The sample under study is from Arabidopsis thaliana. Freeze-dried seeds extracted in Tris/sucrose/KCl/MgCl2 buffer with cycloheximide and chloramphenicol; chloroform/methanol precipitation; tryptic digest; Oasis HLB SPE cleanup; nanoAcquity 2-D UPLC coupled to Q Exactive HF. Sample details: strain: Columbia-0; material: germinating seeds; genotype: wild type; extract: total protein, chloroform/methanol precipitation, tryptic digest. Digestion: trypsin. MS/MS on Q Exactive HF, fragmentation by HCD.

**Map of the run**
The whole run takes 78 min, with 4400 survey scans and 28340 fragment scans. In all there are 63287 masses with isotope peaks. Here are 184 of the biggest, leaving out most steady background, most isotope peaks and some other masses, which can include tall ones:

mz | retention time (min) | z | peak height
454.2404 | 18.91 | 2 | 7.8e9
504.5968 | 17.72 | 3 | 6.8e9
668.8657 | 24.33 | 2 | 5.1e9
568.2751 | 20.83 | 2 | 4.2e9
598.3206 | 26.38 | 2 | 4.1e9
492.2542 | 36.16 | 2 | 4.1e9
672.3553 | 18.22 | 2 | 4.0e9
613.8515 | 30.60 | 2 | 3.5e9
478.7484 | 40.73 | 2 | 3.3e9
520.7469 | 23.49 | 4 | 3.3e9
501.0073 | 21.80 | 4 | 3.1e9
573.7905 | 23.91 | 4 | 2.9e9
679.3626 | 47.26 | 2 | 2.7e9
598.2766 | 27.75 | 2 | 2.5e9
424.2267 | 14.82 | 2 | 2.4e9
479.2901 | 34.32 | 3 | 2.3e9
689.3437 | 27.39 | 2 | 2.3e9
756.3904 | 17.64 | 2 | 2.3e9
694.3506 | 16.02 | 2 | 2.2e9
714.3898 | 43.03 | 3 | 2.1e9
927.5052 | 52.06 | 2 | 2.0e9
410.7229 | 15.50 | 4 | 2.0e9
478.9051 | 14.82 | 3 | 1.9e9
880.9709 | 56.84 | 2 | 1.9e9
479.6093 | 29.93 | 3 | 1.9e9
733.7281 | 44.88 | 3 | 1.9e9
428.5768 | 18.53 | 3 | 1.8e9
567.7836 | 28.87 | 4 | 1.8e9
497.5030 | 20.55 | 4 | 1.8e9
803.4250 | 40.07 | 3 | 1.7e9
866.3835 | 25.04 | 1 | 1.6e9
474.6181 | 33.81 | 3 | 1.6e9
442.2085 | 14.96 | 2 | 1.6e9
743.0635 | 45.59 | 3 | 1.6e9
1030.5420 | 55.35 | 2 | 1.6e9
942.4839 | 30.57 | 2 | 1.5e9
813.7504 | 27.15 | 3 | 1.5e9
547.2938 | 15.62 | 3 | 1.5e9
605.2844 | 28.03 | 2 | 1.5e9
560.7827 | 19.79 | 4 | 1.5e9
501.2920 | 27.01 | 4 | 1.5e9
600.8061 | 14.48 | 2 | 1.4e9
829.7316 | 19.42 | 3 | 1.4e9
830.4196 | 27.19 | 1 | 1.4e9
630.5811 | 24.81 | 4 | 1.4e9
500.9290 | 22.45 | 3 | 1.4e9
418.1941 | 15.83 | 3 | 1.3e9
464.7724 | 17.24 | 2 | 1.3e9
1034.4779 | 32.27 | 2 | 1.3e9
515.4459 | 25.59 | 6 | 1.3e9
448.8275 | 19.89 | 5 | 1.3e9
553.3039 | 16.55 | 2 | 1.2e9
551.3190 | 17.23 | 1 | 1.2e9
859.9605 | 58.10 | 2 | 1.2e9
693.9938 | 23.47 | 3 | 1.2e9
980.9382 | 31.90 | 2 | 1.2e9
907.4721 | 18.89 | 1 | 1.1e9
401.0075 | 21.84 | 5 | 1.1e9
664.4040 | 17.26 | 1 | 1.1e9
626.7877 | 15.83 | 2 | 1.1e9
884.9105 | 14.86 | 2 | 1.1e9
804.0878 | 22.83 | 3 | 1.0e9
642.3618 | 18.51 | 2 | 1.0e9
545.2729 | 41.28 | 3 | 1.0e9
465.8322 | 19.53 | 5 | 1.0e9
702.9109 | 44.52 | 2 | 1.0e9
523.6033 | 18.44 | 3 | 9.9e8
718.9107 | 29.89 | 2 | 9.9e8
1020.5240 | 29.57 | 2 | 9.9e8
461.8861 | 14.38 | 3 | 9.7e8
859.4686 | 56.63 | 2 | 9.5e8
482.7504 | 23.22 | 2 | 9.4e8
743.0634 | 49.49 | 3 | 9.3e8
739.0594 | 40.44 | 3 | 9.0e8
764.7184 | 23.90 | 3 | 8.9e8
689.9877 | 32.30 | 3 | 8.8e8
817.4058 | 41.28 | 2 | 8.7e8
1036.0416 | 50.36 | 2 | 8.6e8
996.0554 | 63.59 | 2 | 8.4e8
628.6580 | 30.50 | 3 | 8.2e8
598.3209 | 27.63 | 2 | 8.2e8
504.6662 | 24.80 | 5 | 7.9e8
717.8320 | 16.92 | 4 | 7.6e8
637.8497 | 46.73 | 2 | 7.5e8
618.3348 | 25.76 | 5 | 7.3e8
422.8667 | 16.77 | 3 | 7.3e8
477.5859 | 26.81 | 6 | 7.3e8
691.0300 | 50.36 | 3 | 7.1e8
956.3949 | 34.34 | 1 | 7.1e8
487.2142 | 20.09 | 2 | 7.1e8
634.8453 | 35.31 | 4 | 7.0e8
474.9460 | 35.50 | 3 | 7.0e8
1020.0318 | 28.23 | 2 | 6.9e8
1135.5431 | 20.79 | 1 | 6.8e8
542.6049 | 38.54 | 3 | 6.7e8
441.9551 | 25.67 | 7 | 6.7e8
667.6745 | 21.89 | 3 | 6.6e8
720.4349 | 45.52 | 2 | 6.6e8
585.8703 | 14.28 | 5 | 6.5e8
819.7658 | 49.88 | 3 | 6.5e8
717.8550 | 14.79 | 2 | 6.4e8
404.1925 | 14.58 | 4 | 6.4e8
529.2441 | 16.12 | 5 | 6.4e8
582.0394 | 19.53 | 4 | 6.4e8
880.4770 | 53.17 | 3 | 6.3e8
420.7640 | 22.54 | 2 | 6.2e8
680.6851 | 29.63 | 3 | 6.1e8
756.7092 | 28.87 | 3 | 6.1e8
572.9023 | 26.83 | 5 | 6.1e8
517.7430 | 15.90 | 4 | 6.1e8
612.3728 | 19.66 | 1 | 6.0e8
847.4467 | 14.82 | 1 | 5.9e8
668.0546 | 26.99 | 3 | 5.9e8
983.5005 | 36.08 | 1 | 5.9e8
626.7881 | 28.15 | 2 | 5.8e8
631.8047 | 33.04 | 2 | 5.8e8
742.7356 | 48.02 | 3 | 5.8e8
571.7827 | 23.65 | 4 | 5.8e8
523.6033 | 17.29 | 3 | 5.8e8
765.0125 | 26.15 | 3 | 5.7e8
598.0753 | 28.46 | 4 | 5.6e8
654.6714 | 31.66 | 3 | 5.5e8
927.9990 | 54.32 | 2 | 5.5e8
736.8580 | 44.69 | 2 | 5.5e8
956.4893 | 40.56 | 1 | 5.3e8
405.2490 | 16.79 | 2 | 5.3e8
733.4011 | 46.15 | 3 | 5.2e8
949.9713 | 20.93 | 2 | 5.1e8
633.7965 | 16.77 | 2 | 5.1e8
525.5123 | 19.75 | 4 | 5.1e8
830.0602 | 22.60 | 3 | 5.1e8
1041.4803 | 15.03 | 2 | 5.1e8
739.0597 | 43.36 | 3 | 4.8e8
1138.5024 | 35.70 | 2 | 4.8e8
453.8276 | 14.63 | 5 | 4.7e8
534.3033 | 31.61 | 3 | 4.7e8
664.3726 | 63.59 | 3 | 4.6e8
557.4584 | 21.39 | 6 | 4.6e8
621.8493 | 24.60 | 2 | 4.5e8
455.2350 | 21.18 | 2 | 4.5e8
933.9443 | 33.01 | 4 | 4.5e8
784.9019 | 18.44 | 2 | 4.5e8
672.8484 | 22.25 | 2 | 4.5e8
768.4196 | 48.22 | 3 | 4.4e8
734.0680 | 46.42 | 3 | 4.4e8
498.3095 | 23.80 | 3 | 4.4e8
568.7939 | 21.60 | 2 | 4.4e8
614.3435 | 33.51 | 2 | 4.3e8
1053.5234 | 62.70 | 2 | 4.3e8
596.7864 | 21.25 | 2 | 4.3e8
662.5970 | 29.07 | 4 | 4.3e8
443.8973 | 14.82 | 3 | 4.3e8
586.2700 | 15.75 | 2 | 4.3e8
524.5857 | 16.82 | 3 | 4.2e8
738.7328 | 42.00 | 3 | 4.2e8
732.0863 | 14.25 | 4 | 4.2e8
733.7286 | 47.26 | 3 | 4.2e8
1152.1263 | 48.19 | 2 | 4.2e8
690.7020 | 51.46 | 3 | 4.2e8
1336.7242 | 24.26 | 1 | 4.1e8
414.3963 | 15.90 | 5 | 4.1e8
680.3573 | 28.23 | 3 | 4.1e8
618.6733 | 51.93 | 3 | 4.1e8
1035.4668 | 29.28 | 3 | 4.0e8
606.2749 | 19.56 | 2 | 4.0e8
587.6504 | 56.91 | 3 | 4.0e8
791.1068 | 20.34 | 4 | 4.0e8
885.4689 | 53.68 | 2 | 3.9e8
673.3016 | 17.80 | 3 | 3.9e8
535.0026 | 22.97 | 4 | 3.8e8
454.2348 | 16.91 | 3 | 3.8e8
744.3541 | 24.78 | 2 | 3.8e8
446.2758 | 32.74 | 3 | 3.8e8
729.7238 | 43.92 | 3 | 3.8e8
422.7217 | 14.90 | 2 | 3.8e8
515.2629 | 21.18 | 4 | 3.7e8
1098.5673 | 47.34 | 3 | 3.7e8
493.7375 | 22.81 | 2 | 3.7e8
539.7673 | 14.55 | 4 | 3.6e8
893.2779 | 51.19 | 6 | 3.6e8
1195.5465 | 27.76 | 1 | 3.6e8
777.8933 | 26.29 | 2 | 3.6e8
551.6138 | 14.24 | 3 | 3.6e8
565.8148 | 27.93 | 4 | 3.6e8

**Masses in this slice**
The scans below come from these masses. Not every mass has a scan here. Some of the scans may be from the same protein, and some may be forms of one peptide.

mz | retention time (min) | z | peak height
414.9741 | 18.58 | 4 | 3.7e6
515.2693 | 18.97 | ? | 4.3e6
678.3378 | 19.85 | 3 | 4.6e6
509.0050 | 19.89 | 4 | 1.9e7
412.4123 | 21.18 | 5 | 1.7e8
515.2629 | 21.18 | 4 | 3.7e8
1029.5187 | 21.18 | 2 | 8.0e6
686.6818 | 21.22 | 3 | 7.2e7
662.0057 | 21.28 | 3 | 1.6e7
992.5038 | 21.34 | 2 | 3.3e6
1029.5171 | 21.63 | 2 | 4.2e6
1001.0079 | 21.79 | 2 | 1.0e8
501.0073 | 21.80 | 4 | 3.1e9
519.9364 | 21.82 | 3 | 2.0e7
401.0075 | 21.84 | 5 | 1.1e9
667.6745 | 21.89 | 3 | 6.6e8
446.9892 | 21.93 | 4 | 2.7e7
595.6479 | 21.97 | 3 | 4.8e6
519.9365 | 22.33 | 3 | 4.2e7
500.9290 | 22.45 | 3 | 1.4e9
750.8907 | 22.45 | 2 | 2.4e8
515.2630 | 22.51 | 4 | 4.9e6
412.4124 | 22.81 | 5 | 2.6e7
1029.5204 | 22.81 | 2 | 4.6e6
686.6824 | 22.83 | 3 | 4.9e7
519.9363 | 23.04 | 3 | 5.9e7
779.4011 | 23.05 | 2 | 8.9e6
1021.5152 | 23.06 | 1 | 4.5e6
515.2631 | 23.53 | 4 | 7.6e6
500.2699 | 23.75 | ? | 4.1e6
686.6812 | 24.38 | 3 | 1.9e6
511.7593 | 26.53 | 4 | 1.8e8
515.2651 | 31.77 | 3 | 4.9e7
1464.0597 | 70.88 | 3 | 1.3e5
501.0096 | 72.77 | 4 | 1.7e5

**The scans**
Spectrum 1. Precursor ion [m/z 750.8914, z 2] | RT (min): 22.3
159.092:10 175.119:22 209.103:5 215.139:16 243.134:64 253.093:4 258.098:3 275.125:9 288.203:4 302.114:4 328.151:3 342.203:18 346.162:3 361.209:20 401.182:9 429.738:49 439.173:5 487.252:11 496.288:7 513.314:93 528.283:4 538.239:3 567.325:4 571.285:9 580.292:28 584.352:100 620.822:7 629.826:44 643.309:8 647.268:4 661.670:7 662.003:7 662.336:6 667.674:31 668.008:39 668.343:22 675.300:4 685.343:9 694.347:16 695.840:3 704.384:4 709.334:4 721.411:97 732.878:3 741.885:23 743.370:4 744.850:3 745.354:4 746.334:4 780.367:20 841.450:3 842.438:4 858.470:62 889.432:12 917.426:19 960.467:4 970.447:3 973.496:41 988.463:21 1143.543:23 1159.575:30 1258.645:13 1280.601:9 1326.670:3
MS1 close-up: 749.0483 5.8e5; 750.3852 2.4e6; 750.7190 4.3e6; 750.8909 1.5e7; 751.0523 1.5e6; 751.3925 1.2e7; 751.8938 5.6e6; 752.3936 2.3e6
Fragment assignments:
y1: 175.12
y2: 288.20
y4: 513.31
y5: 584.35
y6: 721.41
y6^2+: 361.21
y7: 858.47
y7^2+: 429.74
y8: 973.50
y8^2+: 487.25
y9: 1159.58
y9^2+: 580.29
y10: 1258.65
y10^2+: 629.83
y11^2+: 694.35
b2: 243.13
b3: 342.20
b4: 528.28
b5: 643.31
b6: 780.37
b7: 917.43
b8: 988.46
b11: 1326.67
y4-NH3: 496.29
y5-NH3: 567.33
y6-NH3: 704.38
y7-NH3: 841.45
y9-H2O^2+: 571.29
y10-H2O^2+: 620.82
y11-H2O^2+: 685.34
b8-H2O: 970.45
a2: 215.14
a7: 889.43
a8: 960.47
precursor-H2O^2+: 741.89
internal-HA: 209.10
internal-DH: 253.09
internal-HH: 275.13
internal-WD: 302.11
internal-HHA: 346.16
internal-VWD: 401.18
internal-WDH: 439.17
internal-VWDH: 538.24
W immonium: 159.09
Best candidate: IEVWDHHAPQLR
Estimated confidence: 99%

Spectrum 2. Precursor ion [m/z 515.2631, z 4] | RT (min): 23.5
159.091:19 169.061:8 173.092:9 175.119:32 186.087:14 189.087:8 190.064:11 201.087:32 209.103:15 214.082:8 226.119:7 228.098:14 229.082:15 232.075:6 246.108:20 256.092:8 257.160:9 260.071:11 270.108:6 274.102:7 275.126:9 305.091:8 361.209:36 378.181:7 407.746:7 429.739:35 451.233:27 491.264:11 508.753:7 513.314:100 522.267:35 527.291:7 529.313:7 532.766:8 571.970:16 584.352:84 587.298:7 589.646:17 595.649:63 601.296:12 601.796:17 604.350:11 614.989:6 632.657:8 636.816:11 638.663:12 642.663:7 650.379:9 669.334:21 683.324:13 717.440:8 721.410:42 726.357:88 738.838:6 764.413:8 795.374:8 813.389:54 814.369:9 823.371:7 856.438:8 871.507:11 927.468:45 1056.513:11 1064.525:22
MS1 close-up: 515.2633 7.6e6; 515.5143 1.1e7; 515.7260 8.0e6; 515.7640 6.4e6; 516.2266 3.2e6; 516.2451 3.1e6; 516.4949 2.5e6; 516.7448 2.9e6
Against scan 1, this peptide measures about 557.26 Da heavier. The peaks in common include scan 1's y1, y4, y5, y6, y6^2+ and y7^2+.
Fragment assignments:
y1: 175.12
y4: 513.31
y4^2+: 257.16
y5: 584.35
y6: 721.41
y6^2+: 361.21
y7^2+: 429.74
y14^3+: 571.97
y15^3+: 595.65
y16^3+: 638.66
b2: 274.10
b2-H2O: 256.09
a2: 246.11
internal-EA-CO: 173.09
internal-EA: 201.09
internal-HA: 209.10
internal-PQ: 226.12
internal-HH: 275.13
W immonium: 159.09
Best candidate: (+57.02)-SEAGRIEVWDHHAPQLR
Estimated confidence: 80%
Alternative assignments: SE(+57.02)AGRIEVWDHHAPQLR 5%
The fragments leave the site open.

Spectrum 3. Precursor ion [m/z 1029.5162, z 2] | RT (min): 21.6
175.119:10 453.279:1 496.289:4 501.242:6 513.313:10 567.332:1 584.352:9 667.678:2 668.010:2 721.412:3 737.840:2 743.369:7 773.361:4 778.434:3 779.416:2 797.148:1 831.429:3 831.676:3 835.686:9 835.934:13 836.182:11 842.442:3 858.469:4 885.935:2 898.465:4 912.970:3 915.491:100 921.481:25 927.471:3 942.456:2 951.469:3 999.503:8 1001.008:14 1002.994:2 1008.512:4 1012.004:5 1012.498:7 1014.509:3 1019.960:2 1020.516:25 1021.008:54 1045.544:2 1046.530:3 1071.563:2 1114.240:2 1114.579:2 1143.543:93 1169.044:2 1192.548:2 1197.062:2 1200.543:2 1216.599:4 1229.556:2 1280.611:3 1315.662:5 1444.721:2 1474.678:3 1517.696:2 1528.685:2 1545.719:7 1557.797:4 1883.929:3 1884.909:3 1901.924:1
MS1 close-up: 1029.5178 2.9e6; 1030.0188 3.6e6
Relative to scan 1, this peptide measures about 557.25 Da heavier. The peaks in common include that scan's y1, y4 and y5. Moved by the same mass: scan 1's b7 to 1474.68 (b12 here), b8 to 1545.72 (b13 here), b11 to 1883.93 (b16 here).
Fragment assignments:
y1: 175.12
y4: 513.31
y5: 584.35
y6: 778.43
y7: 915.49
y9: 1216.60
y10: 1315.66
y11: 1444.72
y12: 1557.80
y15^2+: 921.48
b5: 501.24
b7: 743.37
b8: 842.44
b10: 1143.54
b11: 1280.61
b12: 1474.68
b12^2+: 737.84
b13: 1545.72
b13^2+: 773.36
b15^2+: 885.94
b16: 1883.93
b16^2+: 942.46
y4-NH3: 496.29
y5-NH3: 567.33
y7-NH3: 898.47
y8-H2O: 1012.50
y15-NH3^2+: 912.97
b13-NH3: 1528.69
precursor-H2O^2+: 1020.52
precursor-NH3^2+: 1021.01
Best candidate: SEAGRIEVWDHH(+57.02)APQLR
Estimated confidence: 70%
Alternative assignments: SEAGRIEVWDH(+57.02)HAPQLR 5%
The fragments leave the site open.

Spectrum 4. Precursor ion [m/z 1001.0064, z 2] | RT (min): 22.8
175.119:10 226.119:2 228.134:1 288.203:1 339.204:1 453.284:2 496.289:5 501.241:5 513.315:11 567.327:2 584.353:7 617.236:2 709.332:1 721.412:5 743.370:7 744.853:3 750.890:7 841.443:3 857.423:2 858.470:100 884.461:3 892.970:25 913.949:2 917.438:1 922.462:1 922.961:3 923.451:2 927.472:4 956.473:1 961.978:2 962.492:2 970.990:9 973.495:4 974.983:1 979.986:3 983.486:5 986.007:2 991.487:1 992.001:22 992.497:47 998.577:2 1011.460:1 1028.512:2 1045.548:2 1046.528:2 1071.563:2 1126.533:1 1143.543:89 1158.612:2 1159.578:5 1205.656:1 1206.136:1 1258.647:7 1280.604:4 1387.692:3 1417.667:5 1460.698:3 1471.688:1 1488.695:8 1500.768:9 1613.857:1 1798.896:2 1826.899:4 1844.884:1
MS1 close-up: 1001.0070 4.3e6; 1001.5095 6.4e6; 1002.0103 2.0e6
Against scan 1, the neutral mass is about 500.23 Da heavier. The peaks in common include that scan's y2, y4, y5, y6, y7, y8, y9 and y10. Moved by the same mass: scan 1's b2 to 743.37 (b7 here), b4 to 1028.51 (b9 here), b5 to 1143.54 (b10 here), b6 to 1280.60 (b11 here), b7 to 1417.67 (b12 here).
Fragment assignments:
y1: 175.12
y2: 288.20
y4: 513.32
y5: 584.35
y6: 721.41
y7: 858.47
y8: 973.50
y9: 1159.58
y10: 1258.65
y11: 1387.69
y12: 1500.77
y12^2+: 750.89
y15^2+: 892.97
b5: 501.24
b7: 743.37
b9: 1028.51
b10: 1143.54
b11: 1280.60
b12: 1417.67
b12^2+: 709.33
b13: 1488.70
b13^2+: 744.85
b16: 1826.90
b16^2+: 913.95
y4-NH3: 496.29
y5-NH3: 567.33
y7-NH3: 841.44
y8-NH3: 956.47
y15-NH3^2+: 884.46
b13-NH3: 1471.69
a13: 1460.70
a16: 1798.90
precursor-H2O^2+: 992.00
precursor-NH3^2+: 992.50
internal-PQ: 226.12
internal-PQL: 339.20
Best candidate: SEAGRIEVWDHHAPQLR
Estimated confidence: 99%

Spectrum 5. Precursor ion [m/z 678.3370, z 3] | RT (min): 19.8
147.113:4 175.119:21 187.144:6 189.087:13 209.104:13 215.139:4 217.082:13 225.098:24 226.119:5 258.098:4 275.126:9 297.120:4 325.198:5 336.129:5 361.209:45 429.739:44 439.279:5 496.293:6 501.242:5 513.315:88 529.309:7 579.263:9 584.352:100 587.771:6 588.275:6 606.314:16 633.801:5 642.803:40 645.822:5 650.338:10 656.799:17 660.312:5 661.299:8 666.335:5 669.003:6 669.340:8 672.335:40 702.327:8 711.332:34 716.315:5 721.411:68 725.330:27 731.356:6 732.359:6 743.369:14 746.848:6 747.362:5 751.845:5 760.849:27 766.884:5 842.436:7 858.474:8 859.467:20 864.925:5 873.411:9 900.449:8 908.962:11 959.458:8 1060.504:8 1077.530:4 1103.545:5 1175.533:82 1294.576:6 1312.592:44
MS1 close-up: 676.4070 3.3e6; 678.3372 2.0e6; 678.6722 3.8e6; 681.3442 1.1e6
Relative to scan 4, this peptide measures about 31.99 Da heavier. Recurring here: scan 4's b5, b7, y1, y4, y5, y6 and y7. Shifted by that mass, divided by the ion's charge: scan 4's b9 to 1060.50, b10 to 1175.53, b11 to 1312.59, b12^2+ to 725.33, b13^2+ to 760.85.
Fragment assignments:
y1: 175.12
y4: 513.32
y5: 584.35
y6: 721.41
y6^2+: 361.21
y7: 858.47
y7^2+: 429.74
y10^2+: 645.82
y12^2+: 766.88
y15^2+: 908.96
y15^3+: 606.31
b2: 217.08
b5: 501.24
b7: 743.37
b8: 842.44
b9: 1060.50
b10: 1175.53
b10^2+: 588.28
b11: 1312.59
b11^2+: 656.80
b12^2+: 725.33
b13^2+: 760.85
b15^2+: 873.41
y4-NH3: 496.29
y9-NH3^2+: 587.77
y14-NH3^2+: 864.93
y15-NH3^2+: 900.45
b10-H2O^2+: 579.26
b11-H2O: 1294.58
b13-H2O^2+: 751.85
a2: 189.09
precursor-H2O^3+: 672.34
internal-HA: 209.10
internal-PQ: 226.12
internal-HH: 275.13
Best candidate: SEAGRIEVW(+31.99)DHHAPQLR
Estimated confidence: 90%

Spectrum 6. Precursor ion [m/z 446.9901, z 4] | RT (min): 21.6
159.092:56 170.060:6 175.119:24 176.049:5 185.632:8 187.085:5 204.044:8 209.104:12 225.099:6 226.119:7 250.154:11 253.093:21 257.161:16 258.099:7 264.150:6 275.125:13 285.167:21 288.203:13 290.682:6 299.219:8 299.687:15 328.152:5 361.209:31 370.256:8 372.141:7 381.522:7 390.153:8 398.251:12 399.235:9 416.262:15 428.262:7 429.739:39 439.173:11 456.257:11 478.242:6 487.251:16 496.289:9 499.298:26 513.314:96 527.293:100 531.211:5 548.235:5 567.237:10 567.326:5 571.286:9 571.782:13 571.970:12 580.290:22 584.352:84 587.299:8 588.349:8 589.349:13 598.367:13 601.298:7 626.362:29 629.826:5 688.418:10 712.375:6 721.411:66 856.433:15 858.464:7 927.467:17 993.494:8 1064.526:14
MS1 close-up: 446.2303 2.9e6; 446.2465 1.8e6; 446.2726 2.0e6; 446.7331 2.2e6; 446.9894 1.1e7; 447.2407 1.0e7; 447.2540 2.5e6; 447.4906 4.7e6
Against scan 4, this peptide measures about 216.07 Da lighter. The peaks in common include scan 4's y1, y2, y4, y5, y6 and y7. Shifted by that mass, divided by the ion's charge: scan 4's b5 to 285.17 (b3 here), b7 to 527.29 (b5 here), b10 to 927.47 (b8 here), b11 to 1064.53 (b9 here), b12^2+ to 601.30 (b10^2+ here).
Fragment assignments:
y1: 175.12
y2: 288.20
y3: 416.26
y4: 513.31
y4^2+: 257.16
y5: 584.35
y6: 721.41
y6^2+: 361.21
y7: 858.46
y7^2+: 429.74
y8^2+: 487.25
y9^2+: 580.29
y10^2+: 629.83
y14^3+: 571.97
b3: 285.17
b4: 398.25
b5: 527.29
b5^2+: 264.15
b6: 626.36
b8: 927.47
b9: 1064.53
b10^2+: 601.30
y3-NH3: 399.24
y4-NH3: 496.29
y5-NH3: 567.33
y8-H2O^2+: 478.24
y9-H2O^2+: 571.29
y9-NH3^2+: 571.78
a4: 370.26
a5: 499.30
a6: 598.37
internal-HA: 209.10
internal-DH-CO: 225.10
internal-PQ: 226.12
internal-DH: 253.09
internal-HH: 275.13
internal-DHH: 390.15
internal-WDH: 439.17
internal-GRIE: 456.26
W immonium: 159.09
Best candidate: AGRIEVWDHHAPQLR
Estimated confidence: 99%

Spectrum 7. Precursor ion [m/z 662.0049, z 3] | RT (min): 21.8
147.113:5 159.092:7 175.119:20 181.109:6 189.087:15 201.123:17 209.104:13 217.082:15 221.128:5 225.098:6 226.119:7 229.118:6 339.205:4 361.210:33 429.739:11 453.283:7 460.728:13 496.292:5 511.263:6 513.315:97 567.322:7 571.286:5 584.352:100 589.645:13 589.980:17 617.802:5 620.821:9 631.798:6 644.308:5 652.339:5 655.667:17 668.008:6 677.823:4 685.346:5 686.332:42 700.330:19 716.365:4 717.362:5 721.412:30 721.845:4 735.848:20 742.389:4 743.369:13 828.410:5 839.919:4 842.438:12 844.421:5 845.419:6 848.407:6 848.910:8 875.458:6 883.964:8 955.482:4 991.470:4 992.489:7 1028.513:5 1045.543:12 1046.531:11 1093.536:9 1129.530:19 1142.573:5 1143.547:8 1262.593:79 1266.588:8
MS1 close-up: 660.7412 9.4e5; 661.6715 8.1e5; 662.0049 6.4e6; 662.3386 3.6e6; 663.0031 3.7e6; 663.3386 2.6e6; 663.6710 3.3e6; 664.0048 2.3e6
Fragment assignments: none made
Best candidate: none found

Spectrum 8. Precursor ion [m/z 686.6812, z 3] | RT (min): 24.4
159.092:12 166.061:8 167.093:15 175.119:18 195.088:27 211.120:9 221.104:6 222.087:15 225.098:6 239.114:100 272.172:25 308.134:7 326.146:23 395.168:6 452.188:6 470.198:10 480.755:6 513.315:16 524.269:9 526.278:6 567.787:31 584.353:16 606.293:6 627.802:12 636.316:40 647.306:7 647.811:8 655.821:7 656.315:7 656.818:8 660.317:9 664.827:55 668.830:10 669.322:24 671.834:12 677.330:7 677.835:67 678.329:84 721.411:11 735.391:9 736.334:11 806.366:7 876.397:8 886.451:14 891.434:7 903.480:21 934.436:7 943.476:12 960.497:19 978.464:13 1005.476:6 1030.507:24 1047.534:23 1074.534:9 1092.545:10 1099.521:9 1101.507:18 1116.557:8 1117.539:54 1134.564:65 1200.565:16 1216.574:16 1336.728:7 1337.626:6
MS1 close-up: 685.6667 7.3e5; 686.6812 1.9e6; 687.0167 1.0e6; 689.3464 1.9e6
Fragment assignments:
y1: 175.12
y4: 513.32
y5: 584.35
y6: 721.41
b10: 1200.57
b11: 1337.63
b11^2+: 669.32
b11-H2O^2+: 660.32
W immonium: 159.09
Best candidate: SEAGRIEVWD(+57.02)HHAPQLR
Estimated confidence: 20%
Alternative assignments: (+57.02)-SEAGRIEVWDHHAPQLR 10%; SEAGRIEVWDH(+57.02)HAPQLR 5%
The fragments leave the site open.

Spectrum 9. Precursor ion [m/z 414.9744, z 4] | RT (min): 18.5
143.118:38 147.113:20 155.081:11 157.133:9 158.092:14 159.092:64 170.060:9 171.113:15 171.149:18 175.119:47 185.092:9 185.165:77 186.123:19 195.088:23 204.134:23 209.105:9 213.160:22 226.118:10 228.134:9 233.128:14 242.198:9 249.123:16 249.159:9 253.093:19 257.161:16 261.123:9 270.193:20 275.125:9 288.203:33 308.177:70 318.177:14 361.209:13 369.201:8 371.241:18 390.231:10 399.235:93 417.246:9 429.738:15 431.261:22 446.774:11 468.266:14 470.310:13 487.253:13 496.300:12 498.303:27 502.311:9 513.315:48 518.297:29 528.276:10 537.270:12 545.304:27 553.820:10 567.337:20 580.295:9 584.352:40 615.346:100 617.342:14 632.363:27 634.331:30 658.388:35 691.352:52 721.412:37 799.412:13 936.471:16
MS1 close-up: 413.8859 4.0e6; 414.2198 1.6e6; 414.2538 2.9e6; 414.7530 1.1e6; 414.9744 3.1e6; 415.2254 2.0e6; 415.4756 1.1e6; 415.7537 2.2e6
Relative to scan 6, the neutral mass is about 128.06 Da lighter. Recurring here: that scan's y4, y4^2+, y5, y6, y6^2+, y7^2+, y8^2+ and y9^2+. Moved by the same mass: that scan's b4 to 270.19 (b2 here), b5 to 399.24 (b3 here), b6 to 498.30 (b4 here), b8 to 799.41 (b6 here), b9 to 936.47 (b7 here).
Fragment assignments:
y1: 175.12
y2: 288.20
y4: 513.32
y4^2+: 257.16
y5: 584.35
y6: 721.41
y6^2+: 361.21
y7^2+: 429.74
y8^2+: 487.25
y9^2+: 580.30
b2: 270.19
b3: 399.24
b4: 498.30
b6: 799.41
b7: 936.47
b8^2+: 537.27
y1-NH3: 158.09
a2: 242.20
a3: 371.24
a4: 470.31
W immonium: 159.09
Best candidate: RIEVWDHHAPQLR
Estimated confidence: 99%

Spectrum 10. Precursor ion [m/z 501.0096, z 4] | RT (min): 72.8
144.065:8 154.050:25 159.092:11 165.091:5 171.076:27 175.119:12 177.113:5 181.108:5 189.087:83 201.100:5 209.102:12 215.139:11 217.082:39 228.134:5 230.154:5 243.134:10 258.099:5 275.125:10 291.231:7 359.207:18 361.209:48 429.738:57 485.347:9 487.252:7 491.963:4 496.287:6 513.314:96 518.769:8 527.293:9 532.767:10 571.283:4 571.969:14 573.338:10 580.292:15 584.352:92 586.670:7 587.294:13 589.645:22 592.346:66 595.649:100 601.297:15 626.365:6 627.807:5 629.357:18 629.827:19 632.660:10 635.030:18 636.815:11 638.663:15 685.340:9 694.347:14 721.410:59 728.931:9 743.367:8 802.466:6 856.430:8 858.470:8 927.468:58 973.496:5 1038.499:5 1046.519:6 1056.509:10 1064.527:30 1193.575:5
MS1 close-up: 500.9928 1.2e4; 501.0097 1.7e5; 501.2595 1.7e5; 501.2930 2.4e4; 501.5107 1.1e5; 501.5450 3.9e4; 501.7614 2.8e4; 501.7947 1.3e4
The same neutral mass as scan 4, at another charge, but 50 min later. Shared peaks include scan 4's b7, y1, y4, y5, y6, y7 and y8.
Fragment assignments:
y1: 175.12
y4: 513.31
y5: 584.35
y6: 721.41
y6^2+: 361.21
y7: 858.47
y7^2+: 429.74
y8: 973.50
y8^2+: 487.25
y9^2+: 580.29
y10^2+: 629.83
y11^2+: 694.35
y14^3+: 571.97
y15^3+: 595.65
y16^3+: 638.66
b2: 217.08
b7: 743.37
y4-NH3: 496.29
y9-H2O^2+: 571.28
y11-H2O^2+: 685.34
a2: 189.09
internal-HA-CO: 181.11
internal-HA: 209.10
internal-IE-CO: 215.14
internal-IE: 243.13
internal-HH: 275.13
W immonium: 159.09
Best candidate: SEAGRIEVWDHHAPQLR
Estimated confidence: 99%

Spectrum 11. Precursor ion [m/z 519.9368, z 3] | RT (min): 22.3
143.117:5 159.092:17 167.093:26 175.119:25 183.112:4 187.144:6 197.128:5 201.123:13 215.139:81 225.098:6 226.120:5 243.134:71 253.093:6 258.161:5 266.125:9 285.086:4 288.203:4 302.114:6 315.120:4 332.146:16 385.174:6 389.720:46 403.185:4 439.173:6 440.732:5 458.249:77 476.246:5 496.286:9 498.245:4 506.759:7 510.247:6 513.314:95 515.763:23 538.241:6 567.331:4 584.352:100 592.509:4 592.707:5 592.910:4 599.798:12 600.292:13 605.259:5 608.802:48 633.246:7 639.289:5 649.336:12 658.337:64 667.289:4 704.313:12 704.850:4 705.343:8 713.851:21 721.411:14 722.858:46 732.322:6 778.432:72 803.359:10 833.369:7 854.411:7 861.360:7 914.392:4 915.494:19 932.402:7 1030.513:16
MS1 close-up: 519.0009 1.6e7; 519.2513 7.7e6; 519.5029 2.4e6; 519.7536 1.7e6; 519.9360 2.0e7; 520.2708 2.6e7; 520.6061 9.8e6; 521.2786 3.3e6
Relative to scan 1, the neutral mass is about 57.02 Da heavier. Shared peaks include scan 1's b2, y1, y2, y4 and y5. Moved by the same mass, divided by the ion's charge: scan 1's y6 to 778.43, y6^2+ to 389.72, y7 to 915.49, y7^2+ to 458.25, y8 to 1030.51.
Fragment assignments:
y1: 175.12
y2: 288.20
y4: 513.31
y5: 584.35
y6: 778.43
y6^2+: 389.72
y7: 915.49
y7^2+: 458.25
y8: 1030.51
y8^2+: 515.76
y9^2+: 608.80
y10^2+: 658.34
y11^2+: 722.86
b2: 243.13
y4-NH3: 496.29
y5-NH3: 567.33
y8-H2O^2+: 506.76
y9-H2O^2+: 599.80
y9-NH3^2+: 600.29
y10-H2O^2+: 649.34
y11-H2O^2+: 713.85
a2: 215.14
internal-DH-CO: 225.10
internal-PQ: 226.12
internal-DH: 253.09
internal-H(+57.02)A: 266.13
internal-WD: 302.11
internal-HH(+57.02): 332.15
internal-HH(+57.02)A: 403.19
internal-WDH: 439.17
internal-VWDH: 538.24
W immonium: 159.09
Best candidate: IEVWDHH(+57.02)APQLR
Estimated confidence: 75%

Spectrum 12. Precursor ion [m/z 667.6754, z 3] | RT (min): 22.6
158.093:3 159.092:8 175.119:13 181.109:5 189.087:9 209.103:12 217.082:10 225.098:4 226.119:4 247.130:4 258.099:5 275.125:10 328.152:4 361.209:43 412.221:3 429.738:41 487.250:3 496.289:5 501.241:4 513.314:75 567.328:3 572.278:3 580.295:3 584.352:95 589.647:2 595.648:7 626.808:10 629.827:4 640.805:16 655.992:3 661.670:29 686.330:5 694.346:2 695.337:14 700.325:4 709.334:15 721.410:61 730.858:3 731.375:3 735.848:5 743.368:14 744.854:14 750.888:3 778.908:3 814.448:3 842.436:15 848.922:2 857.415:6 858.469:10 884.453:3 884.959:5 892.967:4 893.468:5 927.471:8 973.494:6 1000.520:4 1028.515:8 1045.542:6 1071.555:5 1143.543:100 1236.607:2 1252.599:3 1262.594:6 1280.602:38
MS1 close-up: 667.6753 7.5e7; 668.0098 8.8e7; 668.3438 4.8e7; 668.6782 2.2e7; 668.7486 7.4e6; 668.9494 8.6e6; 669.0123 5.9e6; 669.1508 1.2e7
The same neutral mass as scan 10, in a different charge state, but 50 min earlier. The peaks in common include scan 10's y7, y7^2+, y8, y8^2+, y9^2+, y10^2+, y11^2+ and y15^3+.
Fragment assignments:
y1: 175.12
y4: 513.31
y5: 584.35
y6: 721.41
y6^2+: 361.21
y7: 858.47
y7^2+: 429.74
y8: 973.49
y8^2+: 487.25
y9^2+: 580.30
y10^2+: 629.83
y11^2+: 694.35
y12^2+: 750.89
y15^2+: 892.97
y15^3+: 595.65
b2: 217.08
b5: 501.24
b7: 743.37
b8: 842.44
b9: 1028.52
b10: 1143.54
b10^2+: 572.28
b11: 1280.60
b11^2+: 640.81
b12^2+: 709.33
b13^2+: 744.85
b15^2+: 857.42
y1-NH3: 158.09
y4-NH3: 496.29
y5-NH3: 567.33
y15-NH3^2+: 884.45
b11-H2O: 1262.59
b12-H2O^2+: 700.33
b13-H2O^2+: 735.85
a2: 189.09
a9: 1000.52
a11: 1252.60
precursor-H2O^3+: 661.67
internal-HA-CO: 181.11
internal-HA: 209.10
internal-PQ: 226.12
internal-HH-CO: 247.13
internal-HH: 275.13
W immonium: 159.09
y15-NH3^2+ M+1: 884.96
y15^2+ M+1: 893.47
Best candidate: SEAGRIEVWDHHAPQLR
Estimated confidence: 99%

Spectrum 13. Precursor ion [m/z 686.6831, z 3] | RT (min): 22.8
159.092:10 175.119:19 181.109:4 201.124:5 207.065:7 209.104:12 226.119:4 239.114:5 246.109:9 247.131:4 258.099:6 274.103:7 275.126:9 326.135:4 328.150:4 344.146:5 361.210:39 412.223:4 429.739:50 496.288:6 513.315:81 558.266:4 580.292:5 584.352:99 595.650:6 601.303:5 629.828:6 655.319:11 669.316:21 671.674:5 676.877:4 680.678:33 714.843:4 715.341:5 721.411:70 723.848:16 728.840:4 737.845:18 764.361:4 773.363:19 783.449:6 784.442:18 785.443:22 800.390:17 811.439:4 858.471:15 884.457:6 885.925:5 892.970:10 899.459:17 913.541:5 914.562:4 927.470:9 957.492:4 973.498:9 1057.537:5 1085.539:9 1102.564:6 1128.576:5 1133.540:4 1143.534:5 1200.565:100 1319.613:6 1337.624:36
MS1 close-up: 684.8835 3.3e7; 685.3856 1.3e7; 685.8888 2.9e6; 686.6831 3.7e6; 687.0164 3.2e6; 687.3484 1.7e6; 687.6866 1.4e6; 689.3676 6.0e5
Relative to scan 10, the neutral mass is about 57.02 Da heavier. The peaks in common include that scan's y6, y6^2+, y7, y7^2+, y8, y9^2+, y10^2+ and y15^3+. Moved by the same mass: scan 10's b2 to 274.10, b7 to 800.39.
Fragment assignments:
y1: 175.12
y4: 513.32
y5: 584.35
y6: 721.41
y6^2+: 361.21
y7: 858.47
y7^2+: 429.74
y8: 973.50
y9^2+: 580.29
y10^2+: 629.83
y15^2+: 892.97
y15^3+: 595.65
y16^2+: 957.49
b2: 274.10
b5: 558.27
b7: 800.39
b8: 899.46
b9: 1085.54
b10: 1200.57
b11: 1337.62
b11^2+: 669.32
b12^2+: 737.85
b13^2+: 773.36
b15^2+: 885.93
y4-NH3: 496.29
y15-NH3^2+: 884.46
b11-H2O: 1319.61
b12-H2O^2+: 728.84
b13-H2O^2+: 764.36
a2: 246.11
a9: 1057.54
precursor-H2O^3+: 680.68
internal-HA-CO: 181.11
internal-HA: 209.10
internal-PQ: 226.12
internal-HH-CO: 247.13
internal-HH: 275.13
W immonium: 159.09
Best candidate: (+57.02)-SEAGRIEVWDHHAPQLR
Estimated confidence: 85%

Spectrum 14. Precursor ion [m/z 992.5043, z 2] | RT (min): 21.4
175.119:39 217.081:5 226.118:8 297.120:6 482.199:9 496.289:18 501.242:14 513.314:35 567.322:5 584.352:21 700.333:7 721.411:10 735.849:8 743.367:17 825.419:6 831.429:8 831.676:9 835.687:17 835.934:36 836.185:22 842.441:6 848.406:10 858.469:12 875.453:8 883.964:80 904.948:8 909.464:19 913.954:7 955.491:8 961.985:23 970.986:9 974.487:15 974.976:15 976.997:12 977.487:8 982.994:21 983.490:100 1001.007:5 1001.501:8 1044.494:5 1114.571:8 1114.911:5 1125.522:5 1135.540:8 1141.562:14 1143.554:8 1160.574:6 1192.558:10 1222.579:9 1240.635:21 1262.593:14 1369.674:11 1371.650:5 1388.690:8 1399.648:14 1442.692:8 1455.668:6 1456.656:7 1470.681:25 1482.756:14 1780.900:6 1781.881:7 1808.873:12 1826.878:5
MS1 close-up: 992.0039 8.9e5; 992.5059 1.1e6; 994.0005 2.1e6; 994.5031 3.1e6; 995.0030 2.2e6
Fragment assignments: none made
Best candidate: not identified

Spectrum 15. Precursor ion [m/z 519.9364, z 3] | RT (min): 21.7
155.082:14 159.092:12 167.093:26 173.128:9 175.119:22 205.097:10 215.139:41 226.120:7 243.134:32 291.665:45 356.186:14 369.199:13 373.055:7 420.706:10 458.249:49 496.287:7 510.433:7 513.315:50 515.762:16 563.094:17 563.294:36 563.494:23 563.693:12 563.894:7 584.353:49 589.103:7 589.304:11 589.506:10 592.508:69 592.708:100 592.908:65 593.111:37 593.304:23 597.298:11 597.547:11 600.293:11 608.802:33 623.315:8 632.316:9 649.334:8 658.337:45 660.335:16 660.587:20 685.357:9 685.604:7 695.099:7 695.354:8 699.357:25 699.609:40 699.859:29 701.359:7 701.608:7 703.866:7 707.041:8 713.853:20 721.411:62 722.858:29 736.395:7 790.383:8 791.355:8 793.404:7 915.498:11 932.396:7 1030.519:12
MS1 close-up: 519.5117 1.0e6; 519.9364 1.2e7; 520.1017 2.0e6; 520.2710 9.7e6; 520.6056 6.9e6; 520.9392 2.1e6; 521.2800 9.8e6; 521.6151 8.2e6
Compared with scan 1, this peptide measures about 57.02 Da heavier. Shared peaks include that scan's b2, y1, y4, y5 and y6. Moved by the same mass, divided by the ion's charge: that scan's y7 to 915.50, y7^2+ to 458.25, y8 to 1030.52, y8^2+ to 515.76, y9^2+ to 608.80.
Fragment assignments:
y1: 175.12
y4: 513.32
y5: 584.35
y6: 721.41
y7: 915.50
y7^2+: 458.25
y8: 1030.52
y8^2+: 515.76
y9^2+: 608.80
y10^2+: 658.34
y11^2+: 722.86
b2: 243.13
y4-NH3: 496.29
y9-NH3^2+: 600.29
y10-H2O^2+: 649.33
y11-H2O^2+: 713.85
a2: 215.14
W immonium: 159.09
Best candidate: IEVWDH(+57.02)HAPQLR
Estimated confidence: 75%

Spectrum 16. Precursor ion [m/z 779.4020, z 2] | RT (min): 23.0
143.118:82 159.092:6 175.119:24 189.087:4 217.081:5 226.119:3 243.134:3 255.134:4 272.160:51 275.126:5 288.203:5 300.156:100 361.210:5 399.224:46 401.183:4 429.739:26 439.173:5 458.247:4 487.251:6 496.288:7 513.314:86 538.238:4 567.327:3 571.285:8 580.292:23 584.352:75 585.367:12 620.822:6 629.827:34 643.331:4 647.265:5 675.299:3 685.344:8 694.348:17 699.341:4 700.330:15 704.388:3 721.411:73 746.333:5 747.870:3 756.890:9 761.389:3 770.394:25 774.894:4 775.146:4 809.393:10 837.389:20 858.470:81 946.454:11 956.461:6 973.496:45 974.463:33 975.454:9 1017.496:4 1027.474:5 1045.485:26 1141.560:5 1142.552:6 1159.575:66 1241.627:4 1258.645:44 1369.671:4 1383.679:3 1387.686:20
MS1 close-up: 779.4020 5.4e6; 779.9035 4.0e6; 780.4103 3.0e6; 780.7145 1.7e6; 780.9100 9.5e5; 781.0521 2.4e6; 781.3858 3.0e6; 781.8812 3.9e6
Relative to scan 1, this peptide measures about 57.02 Da heavier. Shared peaks include scan 1's y7^2+, y8, y8^2+, y9, y9^2+, y10, y10^2+ and y11^2+. Moved by the same mass: scan 1's b2 to 300.16, b3 to 399.22, b5 to 700.33, b6 to 837.39, b8 to 1045.49.
Fragment assignments:
y1: 175.12
y2: 288.20
y4: 513.31
y5: 584.35
y6: 721.41
y6^2+: 361.21
y7: 858.47
y7^2+: 429.74
y8: 973.50
y8^2+: 487.25
y9: 1159.58
y9^2+: 580.29
y10: 1258.65
y10^2+: 629.83
y11: 1387.69
y11^2+: 694.35
b2: 300.16
b3: 399.22
b5: 700.33
b6: 837.39
b8: 1045.49
b11: 1383.68
y4-NH3: 496.29
y5-NH3: 567.33
y6-NH3: 704.39
y9-H2O: 1141.56
y9-H2O^2+: 571.29
y10-NH3: 1241.63
y10-H2O^2+: 620.82
y11-H2O: 1369.67
y11-H2O^2+: 685.34
b8-H2O: 1027.47
a1: 143.12
a2: 272.16
a6: 809.39
a8: 1017.50
precursor-H2O^2+: 770.39
internal-PQ: 226.12
internal-HH: 275.13
internal-VWD: 401.18
internal-WDH: 439.17
internal-VWDH: 538.24
W immonium: 159.09
Best candidate: (+57.02)-IEVWDHHAPQLR
Estimated confidence: 90%

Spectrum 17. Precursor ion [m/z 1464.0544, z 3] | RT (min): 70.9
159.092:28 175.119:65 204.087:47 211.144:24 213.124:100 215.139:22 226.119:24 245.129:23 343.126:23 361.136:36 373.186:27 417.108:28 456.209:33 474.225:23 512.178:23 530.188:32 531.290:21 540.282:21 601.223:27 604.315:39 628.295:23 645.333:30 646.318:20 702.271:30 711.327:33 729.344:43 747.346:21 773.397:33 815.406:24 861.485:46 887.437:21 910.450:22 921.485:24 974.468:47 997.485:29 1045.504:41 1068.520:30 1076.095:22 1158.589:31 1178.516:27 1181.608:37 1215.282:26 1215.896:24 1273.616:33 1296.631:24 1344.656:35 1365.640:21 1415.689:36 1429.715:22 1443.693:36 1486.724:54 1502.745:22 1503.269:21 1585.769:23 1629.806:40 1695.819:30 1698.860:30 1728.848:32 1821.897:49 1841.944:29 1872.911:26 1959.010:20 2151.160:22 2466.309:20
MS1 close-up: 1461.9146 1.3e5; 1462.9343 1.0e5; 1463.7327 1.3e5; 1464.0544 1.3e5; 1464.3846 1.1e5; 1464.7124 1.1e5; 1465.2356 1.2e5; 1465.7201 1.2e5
Fragment assignments:
y1: 175.12
y4: 531.29
y5: 645.33
y6: 773.40
y7: 910.45
y8: 997.49
y9: 1068.52
y10: 1181.61
y11: 1296.63
y12: 1443.69
y14: 1629.81
y14^2+: 815.41
y15: 1728.85
y16: 1841.94
y16^2+: 921.49
y19: 2151.16
y19^2+: 1076.10
y26^2+: 1502.75
y32^2+: 1821.90
b4: 361.14
b5: 474.23
b8: 747.35
b16: 1695.82
b35^2+: 1872.91
b4-H2O: 343.13
b5-H2O: 456.21
b7-H2O: 628.30
b8-H2O: 729.34
internal-PL: 211.14
internal-TI: 215.14
W immonium: 159.09
Best candidate: SGDTIATTPGVAQWFYNDGQQ(+0.98)PLVIVSVFDLASHQNQLDR at M+1
Estimated confidence: 35%
Alternative assignments: SGDTIATTPGVAQ(+0.98)WFYN(+0.98)DGQQPLVIVSVFDLASHQNQLDR 25%; SGDTIATTPGVAQ(+0.98)WFYNDGQQ(+0.98)PLVIVSVFDLASHQNQLDR 10%; SGDTIATTPGVAQ(+0.98)WFYNDGQ(+0.98)QPLVIVSVFDLASHQNQLDR 10%

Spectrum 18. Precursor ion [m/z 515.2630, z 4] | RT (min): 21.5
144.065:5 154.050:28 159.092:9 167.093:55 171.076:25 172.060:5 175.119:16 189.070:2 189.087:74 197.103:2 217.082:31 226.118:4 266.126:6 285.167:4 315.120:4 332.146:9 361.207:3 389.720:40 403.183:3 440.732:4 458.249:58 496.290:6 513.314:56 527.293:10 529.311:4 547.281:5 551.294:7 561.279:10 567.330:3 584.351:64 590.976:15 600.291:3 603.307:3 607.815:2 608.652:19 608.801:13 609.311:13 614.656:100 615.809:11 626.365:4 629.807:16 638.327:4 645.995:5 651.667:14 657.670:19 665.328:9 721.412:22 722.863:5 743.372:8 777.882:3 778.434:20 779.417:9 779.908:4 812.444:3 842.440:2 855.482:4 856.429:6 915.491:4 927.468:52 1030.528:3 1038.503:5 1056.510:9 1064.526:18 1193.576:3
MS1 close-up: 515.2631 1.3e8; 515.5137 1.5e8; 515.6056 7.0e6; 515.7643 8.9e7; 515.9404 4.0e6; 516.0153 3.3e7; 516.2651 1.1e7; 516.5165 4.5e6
The same neutral mass as scan 13, at another charge. A modification may sit on another residue here, which would move the fragments between the two sites. The peaks in common include that scan's y1, y4 and y5.
Fragment assignments:
y1: 175.12
y4: 513.31
y5: 584.35
y6: 778.43
y6^2+: 389.72
y7: 915.49
y7^2+: 458.25
y9^2+: 608.80
y11^2+: 722.86
y14^3+: 590.98
y15^3+: 614.66
y16^3+: 657.67
b2: 217.08
b7: 743.37
b8: 842.44
y4-NH3: 496.29
y5-NH3: 567.33
y9-NH3^2+: 600.29
a2: 189.09
internal-PQ: 226.12
internal-H(+57.02)A: 266.13
internal-AGR: 285.17
internal-HH(+57.02): 332.15
internal-HH(+57.02)A: 403.18
W immonium: 159.09
Best candidate: SEAGRIEVWDHH(+57.02)APQLR
Estimated confidence: 55%
Alternative assignments: SEAGRIEVWDH(+57.02)HAPQLR 20%
The fragments leave the site open.

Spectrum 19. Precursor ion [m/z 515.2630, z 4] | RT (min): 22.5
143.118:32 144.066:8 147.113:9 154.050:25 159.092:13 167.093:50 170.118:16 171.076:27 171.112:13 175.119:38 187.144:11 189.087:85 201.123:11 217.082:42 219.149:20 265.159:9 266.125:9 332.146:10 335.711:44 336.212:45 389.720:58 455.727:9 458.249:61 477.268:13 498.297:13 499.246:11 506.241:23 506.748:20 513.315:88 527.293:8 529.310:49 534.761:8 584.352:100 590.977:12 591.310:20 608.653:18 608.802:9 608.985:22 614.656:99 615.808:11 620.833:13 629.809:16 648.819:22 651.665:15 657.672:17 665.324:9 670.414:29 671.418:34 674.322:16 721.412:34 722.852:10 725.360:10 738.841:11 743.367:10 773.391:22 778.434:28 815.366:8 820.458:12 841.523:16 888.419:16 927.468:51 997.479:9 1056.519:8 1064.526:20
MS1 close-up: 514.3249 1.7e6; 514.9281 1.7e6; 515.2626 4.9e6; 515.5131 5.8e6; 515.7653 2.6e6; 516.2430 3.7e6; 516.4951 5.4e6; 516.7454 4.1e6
Same neutral mass as scan 13, in a different charge state and at about the same time. A modification may sit on another residue here, which would move the fragments between the two sites. The peaks in common include that scan's y1, y4 and y5.
Fragment assignments:
y1: 175.12
y4: 513.32
y5: 584.35
y6: 778.43
y6^2+: 389.72
y7^2+: 458.25
y9^2+: 608.80
y11^2+: 722.85
y14^3+: 590.98
y15^3+: 614.66
y16^3+: 657.67
b2: 217.08
b7: 743.37
b7-H2O: 725.36
a2: 189.09
internal-H(+57.02)A: 266.13
internal-HH(+57.02): 332.15
W immonium: 159.09
y14^3+ M+1: 591.31
Best candidate: SEAGRIEVWDHH(+57.02)APQLR
Estimated confidence: 70%
Alternative assignments: SEAGRIEVWDH(+57.02)HAPQLR 5%
The fragments leave the site open.

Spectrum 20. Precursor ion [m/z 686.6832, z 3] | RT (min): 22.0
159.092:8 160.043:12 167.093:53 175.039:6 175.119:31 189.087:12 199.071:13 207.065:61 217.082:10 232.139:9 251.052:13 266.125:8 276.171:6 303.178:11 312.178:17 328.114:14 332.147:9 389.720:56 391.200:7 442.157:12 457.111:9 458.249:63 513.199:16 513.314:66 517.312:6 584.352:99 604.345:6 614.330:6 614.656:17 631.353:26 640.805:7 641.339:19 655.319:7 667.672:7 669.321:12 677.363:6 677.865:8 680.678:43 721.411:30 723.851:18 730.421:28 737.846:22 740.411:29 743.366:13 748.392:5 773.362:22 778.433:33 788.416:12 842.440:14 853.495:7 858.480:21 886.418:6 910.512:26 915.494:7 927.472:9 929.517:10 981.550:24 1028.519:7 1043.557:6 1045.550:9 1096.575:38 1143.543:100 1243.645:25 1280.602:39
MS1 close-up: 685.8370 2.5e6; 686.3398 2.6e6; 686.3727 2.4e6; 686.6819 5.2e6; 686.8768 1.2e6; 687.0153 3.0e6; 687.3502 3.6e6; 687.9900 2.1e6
Same precursor as scan 13. A modification may sit on another residue here, which would move the fragments between the two sites. Recurring here: scan 13's b12^2+, b13^2+, y1, y4 and y5.
Fragment assignments:
y1: 175.12
y4: 513.31
y5: 584.35
y6: 778.43
y6^2+: 389.72
y7: 915.49
y7^2+: 458.25
y15^3+: 614.66
b2: 217.08
b6: 614.33
b7: 743.37
b8: 842.44
b9: 1028.52
b10: 1143.54
b11: 1280.60
b11^2+: 640.81
b12^2+: 737.85
b13^2+: 773.36
b2-H2O: 199.07
a2: 189.09
precursor-H2O^3+: 680.68
internal-H(+57.02)A: 266.13
internal-HH(+57.02): 332.15
W immonium: 159.09
Best candidate: SEAGRIEVWDHH(+57.02)APQLR
Estimated confidence: 90%

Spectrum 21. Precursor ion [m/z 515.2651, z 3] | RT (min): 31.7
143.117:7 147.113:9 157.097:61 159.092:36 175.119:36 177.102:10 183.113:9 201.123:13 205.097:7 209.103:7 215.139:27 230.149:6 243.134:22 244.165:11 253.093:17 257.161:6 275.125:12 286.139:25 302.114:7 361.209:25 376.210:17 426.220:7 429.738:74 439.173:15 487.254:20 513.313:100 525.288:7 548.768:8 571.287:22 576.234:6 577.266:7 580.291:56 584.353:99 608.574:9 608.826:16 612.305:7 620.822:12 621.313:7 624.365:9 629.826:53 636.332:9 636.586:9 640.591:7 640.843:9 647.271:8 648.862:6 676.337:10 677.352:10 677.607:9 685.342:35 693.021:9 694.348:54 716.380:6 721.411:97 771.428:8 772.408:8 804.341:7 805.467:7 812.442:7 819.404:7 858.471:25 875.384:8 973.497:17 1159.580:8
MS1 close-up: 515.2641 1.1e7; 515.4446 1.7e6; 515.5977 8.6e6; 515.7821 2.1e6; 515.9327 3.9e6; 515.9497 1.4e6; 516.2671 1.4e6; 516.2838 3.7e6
Relative to scan 16, this peptide measures about 14.02 Da lighter. The peaks in common include that scan's y7, y7^2+, y8, y8^2+, y9, y9^2+, y10^2+ and y11^2+. Moved by the same mass: that scan's b2 to 286.14.
Fragment assignments:
y1: 175.12
y4: 513.31
y4^2+: 257.16
y5: 584.35
y6: 721.41
y6^2+: 361.21
y7: 858.47
y7^2+: 429.74
y8: 973.50
y8^2+: 487.25
y9: 1159.58
y9^2+: 580.29
y10^2+: 629.83
y11^2+: 694.35
b1: 157.10
b2: 286.14
b4: 571.29
b11^2+: 685.34
y10-H2O^2+: 620.82
y10-NH3^2+: 621.31
b11-H2O^2+: 676.34
internal-HA: 209.10
internal-DH: 253.09
internal-HH: 275.13
internal-WD: 302.11
internal-WDH: 439.17
internal-WDHH: 576.23
W immonium: 159.09
Best candidate: (+43.01)-IEVWDHHAPQLR
Estimated confidence: 90%

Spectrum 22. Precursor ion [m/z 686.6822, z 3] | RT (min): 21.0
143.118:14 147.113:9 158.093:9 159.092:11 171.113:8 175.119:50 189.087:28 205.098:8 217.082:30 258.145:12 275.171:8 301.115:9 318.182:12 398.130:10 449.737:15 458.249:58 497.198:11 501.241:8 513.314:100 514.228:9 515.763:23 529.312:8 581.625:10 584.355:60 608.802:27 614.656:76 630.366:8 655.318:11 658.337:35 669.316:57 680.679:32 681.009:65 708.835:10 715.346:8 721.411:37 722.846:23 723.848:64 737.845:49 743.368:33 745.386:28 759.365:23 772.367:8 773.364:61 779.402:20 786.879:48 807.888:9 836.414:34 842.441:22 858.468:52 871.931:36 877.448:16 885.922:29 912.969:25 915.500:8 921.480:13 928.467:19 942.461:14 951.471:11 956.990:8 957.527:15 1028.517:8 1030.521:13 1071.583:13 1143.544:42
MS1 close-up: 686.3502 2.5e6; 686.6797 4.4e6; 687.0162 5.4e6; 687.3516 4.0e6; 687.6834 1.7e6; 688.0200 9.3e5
The same precursor as scan 13, but 2 min earlier. A modification may sit on another residue here, which would move the fragments between the two sites. The peaks in common include that scan's b11^2+, b12^2+, b13^2+, b15^2+, y1, y4, y5 and y6.
Fragment assignments:
y1: 175.12
y4: 513.31
y5: 584.36
y6: 721.41
y7^2+: 458.25
y8: 1030.52
y8^2+: 515.76
y9^2+: 608.80
y10^2+: 658.34
y12^2+: 779.40
y15^2+: 921.48
y15^3+: 614.66
b2: 217.08
b5: 501.24
b7: 743.37
b8: 842.44
b9: 1028.52
b10: 1143.54
b11^2+: 669.32
b12^2+: 737.85
b13^2+: 773.36
b15^2+: 885.92
b16^2+: 942.46
y1-NH3: 158.09
y7-NH3^2+: 449.74
y14-NH3^2+: 877.45
y15-NH3^2+: 912.97
a2: 189.09
precursor-H2O^3+: 680.68
precursor-NH3^3+: 681.01
W immonium: 159.09
Best candidate: SEAGRIEVWDH(+57.02)HAPQLR
Estimated confidence: 90%

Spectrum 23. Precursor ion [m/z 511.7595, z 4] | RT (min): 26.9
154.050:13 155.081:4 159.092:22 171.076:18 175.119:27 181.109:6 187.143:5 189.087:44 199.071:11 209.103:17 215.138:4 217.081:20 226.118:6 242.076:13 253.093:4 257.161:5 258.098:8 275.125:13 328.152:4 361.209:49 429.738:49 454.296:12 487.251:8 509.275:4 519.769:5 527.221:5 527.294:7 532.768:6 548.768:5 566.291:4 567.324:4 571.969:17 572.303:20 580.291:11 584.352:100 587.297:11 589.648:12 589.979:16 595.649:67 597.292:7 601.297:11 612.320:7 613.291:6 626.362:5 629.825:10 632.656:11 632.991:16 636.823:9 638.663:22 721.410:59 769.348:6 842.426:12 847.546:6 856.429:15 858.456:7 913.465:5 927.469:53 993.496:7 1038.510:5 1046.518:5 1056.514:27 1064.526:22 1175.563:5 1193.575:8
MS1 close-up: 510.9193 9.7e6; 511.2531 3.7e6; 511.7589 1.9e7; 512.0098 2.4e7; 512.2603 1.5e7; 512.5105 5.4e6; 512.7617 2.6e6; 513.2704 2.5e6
Relative to scan 22, the neutral mass is about 14.02 Da lighter. Recurring here: that scan's y1, y5 and y6.
Fragment assignments:
y1: 175.12
y4^2+: 257.16
y5: 584.35
y6: 721.41
y6^2+: 361.21
y7^2+: 429.74
y8^2+: 487.25
y9^2+: 580.29
y10^2+: 629.83
y14^3+: 571.97
y15^3+: 595.65
y16^3+: 638.66
y5-NH3: 567.32
b2-H2O: 242.08
b5-NH3: 527.22
b7-NH3: 769.35
internal-HA-CO: 181.11
internal-HA: 209.10
internal-PQ: 226.12
internal-DH: 253.09
internal-HH: 275.13
W immonium: 159.09
y14^3+ M+1: 572.30
Best candidate: (+43.01)-SEAGRIEVWDHHAPQLR
Estimated confidence: 70%

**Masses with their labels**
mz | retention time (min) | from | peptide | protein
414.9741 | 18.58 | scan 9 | RIEVWDHHAPQLR | CRA1 (or a close relative)
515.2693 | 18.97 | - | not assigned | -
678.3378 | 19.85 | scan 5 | SEAGRIEVW(+31.99)DHHAPQLR | CRA1
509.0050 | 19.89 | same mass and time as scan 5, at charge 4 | SEAGRIEVW(+31.99)DHHAPQLR | CRA1
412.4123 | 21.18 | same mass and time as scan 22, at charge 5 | SEAGRIEVWDH(+57.02)HAPQLR | CRA1
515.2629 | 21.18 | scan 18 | SEAGRIEVWDHH(+57.02)APQLR (uncertain) | CRA1, if the peptide is right
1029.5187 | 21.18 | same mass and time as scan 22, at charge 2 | SEAGRIEVWDH(+57.02)HAPQLR | CRA1
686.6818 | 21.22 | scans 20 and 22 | SEAGRIEVWDH(+57.02)HAPQLR | CRA1
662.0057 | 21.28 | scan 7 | not assigned | -
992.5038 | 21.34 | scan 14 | not assigned | -
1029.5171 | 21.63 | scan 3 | SEAGRIEVWDHH(+57.02)APQLR (uncertain) | CRA1, if the peptide is right
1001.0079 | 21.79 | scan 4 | SEAGRIEVWDHHAPQLR | CRA1
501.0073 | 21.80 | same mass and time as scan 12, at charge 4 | SEAGRIEVWDHHAPQLR | CRA1
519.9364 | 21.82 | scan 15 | IEVWDH(+57.02)HAPQLR (uncertain) | CRA1 (or a close relative), if the peptide is right
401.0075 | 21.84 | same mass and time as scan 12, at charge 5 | SEAGRIEVWDHHAPQLR | CRA1
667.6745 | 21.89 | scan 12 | SEAGRIEVWDHHAPQLR | CRA1
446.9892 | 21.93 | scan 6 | AGRIEVWDHHAPQLR | CRA1
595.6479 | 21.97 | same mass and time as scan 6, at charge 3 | AGRIEVWDHHAPQLR | CRA1
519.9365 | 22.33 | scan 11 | IEVWDHH(+57.02)APQLR (uncertain) | CRA1 (or a close relative), if the peptide is right
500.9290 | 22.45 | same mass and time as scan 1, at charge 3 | IEVWDHHAPQLR | CRA1 (or a close relative)
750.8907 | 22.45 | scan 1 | IEVWDHHAPQLR | CRA1 (or a close relative)
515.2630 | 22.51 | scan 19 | SEAGRIEVWDHH(+57.02)APQLR (uncertain) | CRA1, if the peptide is right
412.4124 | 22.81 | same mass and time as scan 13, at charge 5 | (+57.02)-SEAGRIEVWDHHAPQLR | CRA1
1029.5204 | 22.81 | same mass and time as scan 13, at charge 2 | (+57.02)-SEAGRIEVWDHHAPQLR | CRA1
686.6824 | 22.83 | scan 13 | (+57.02)-SEAGRIEVWDHHAPQLR | CRA1
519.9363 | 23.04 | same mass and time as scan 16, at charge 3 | (+57.02)-IEVWDHHAPQLR | CRA1 (or a close relative)
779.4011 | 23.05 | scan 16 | (+57.02)-IEVWDHHAPQLR | CRA1 (or a close relative)
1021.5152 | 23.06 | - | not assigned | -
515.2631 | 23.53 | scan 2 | (+57.02)-SEAGRIEVWDHHAPQLR (site uncertain) | CRA1
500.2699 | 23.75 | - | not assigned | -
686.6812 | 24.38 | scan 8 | SEAGRIEVWD(+57.02)HHAPQLR (only a guess) | CRA1, if the peptide is right
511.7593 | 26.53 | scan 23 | (+43.01)-SEAGRIEVWDHHAPQLR (uncertain) | CRA1, if the peptide is right
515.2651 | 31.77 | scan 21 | (+43.01)-IEVWDHHAPQLR | CRA1 (or a close relative)
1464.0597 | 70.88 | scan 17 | SGDTIATTPGVAQWFYNDGQQ(+0.98)PLVIVSVFDLASHQNQLDR at M+1 (only a guess) | a variant or close relative of CRA1, if the peptide is right
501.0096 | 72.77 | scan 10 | SEAGRIEVWDHHAPQLR | CRA1

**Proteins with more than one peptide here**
- Scans 1, 2, 4, 5, 6, 9, 10, 12, 13, 16, 20, 21 and 22: 4 peptides of 12S seed storage protein CRA1 (CRA1, P15455). These scans cover residues 52-68 of its 472 residues. 2 of the peptides could also come from a close relative. Scans 3, 8, 11, 15, 17, 18, 19 and 23 may belong here too.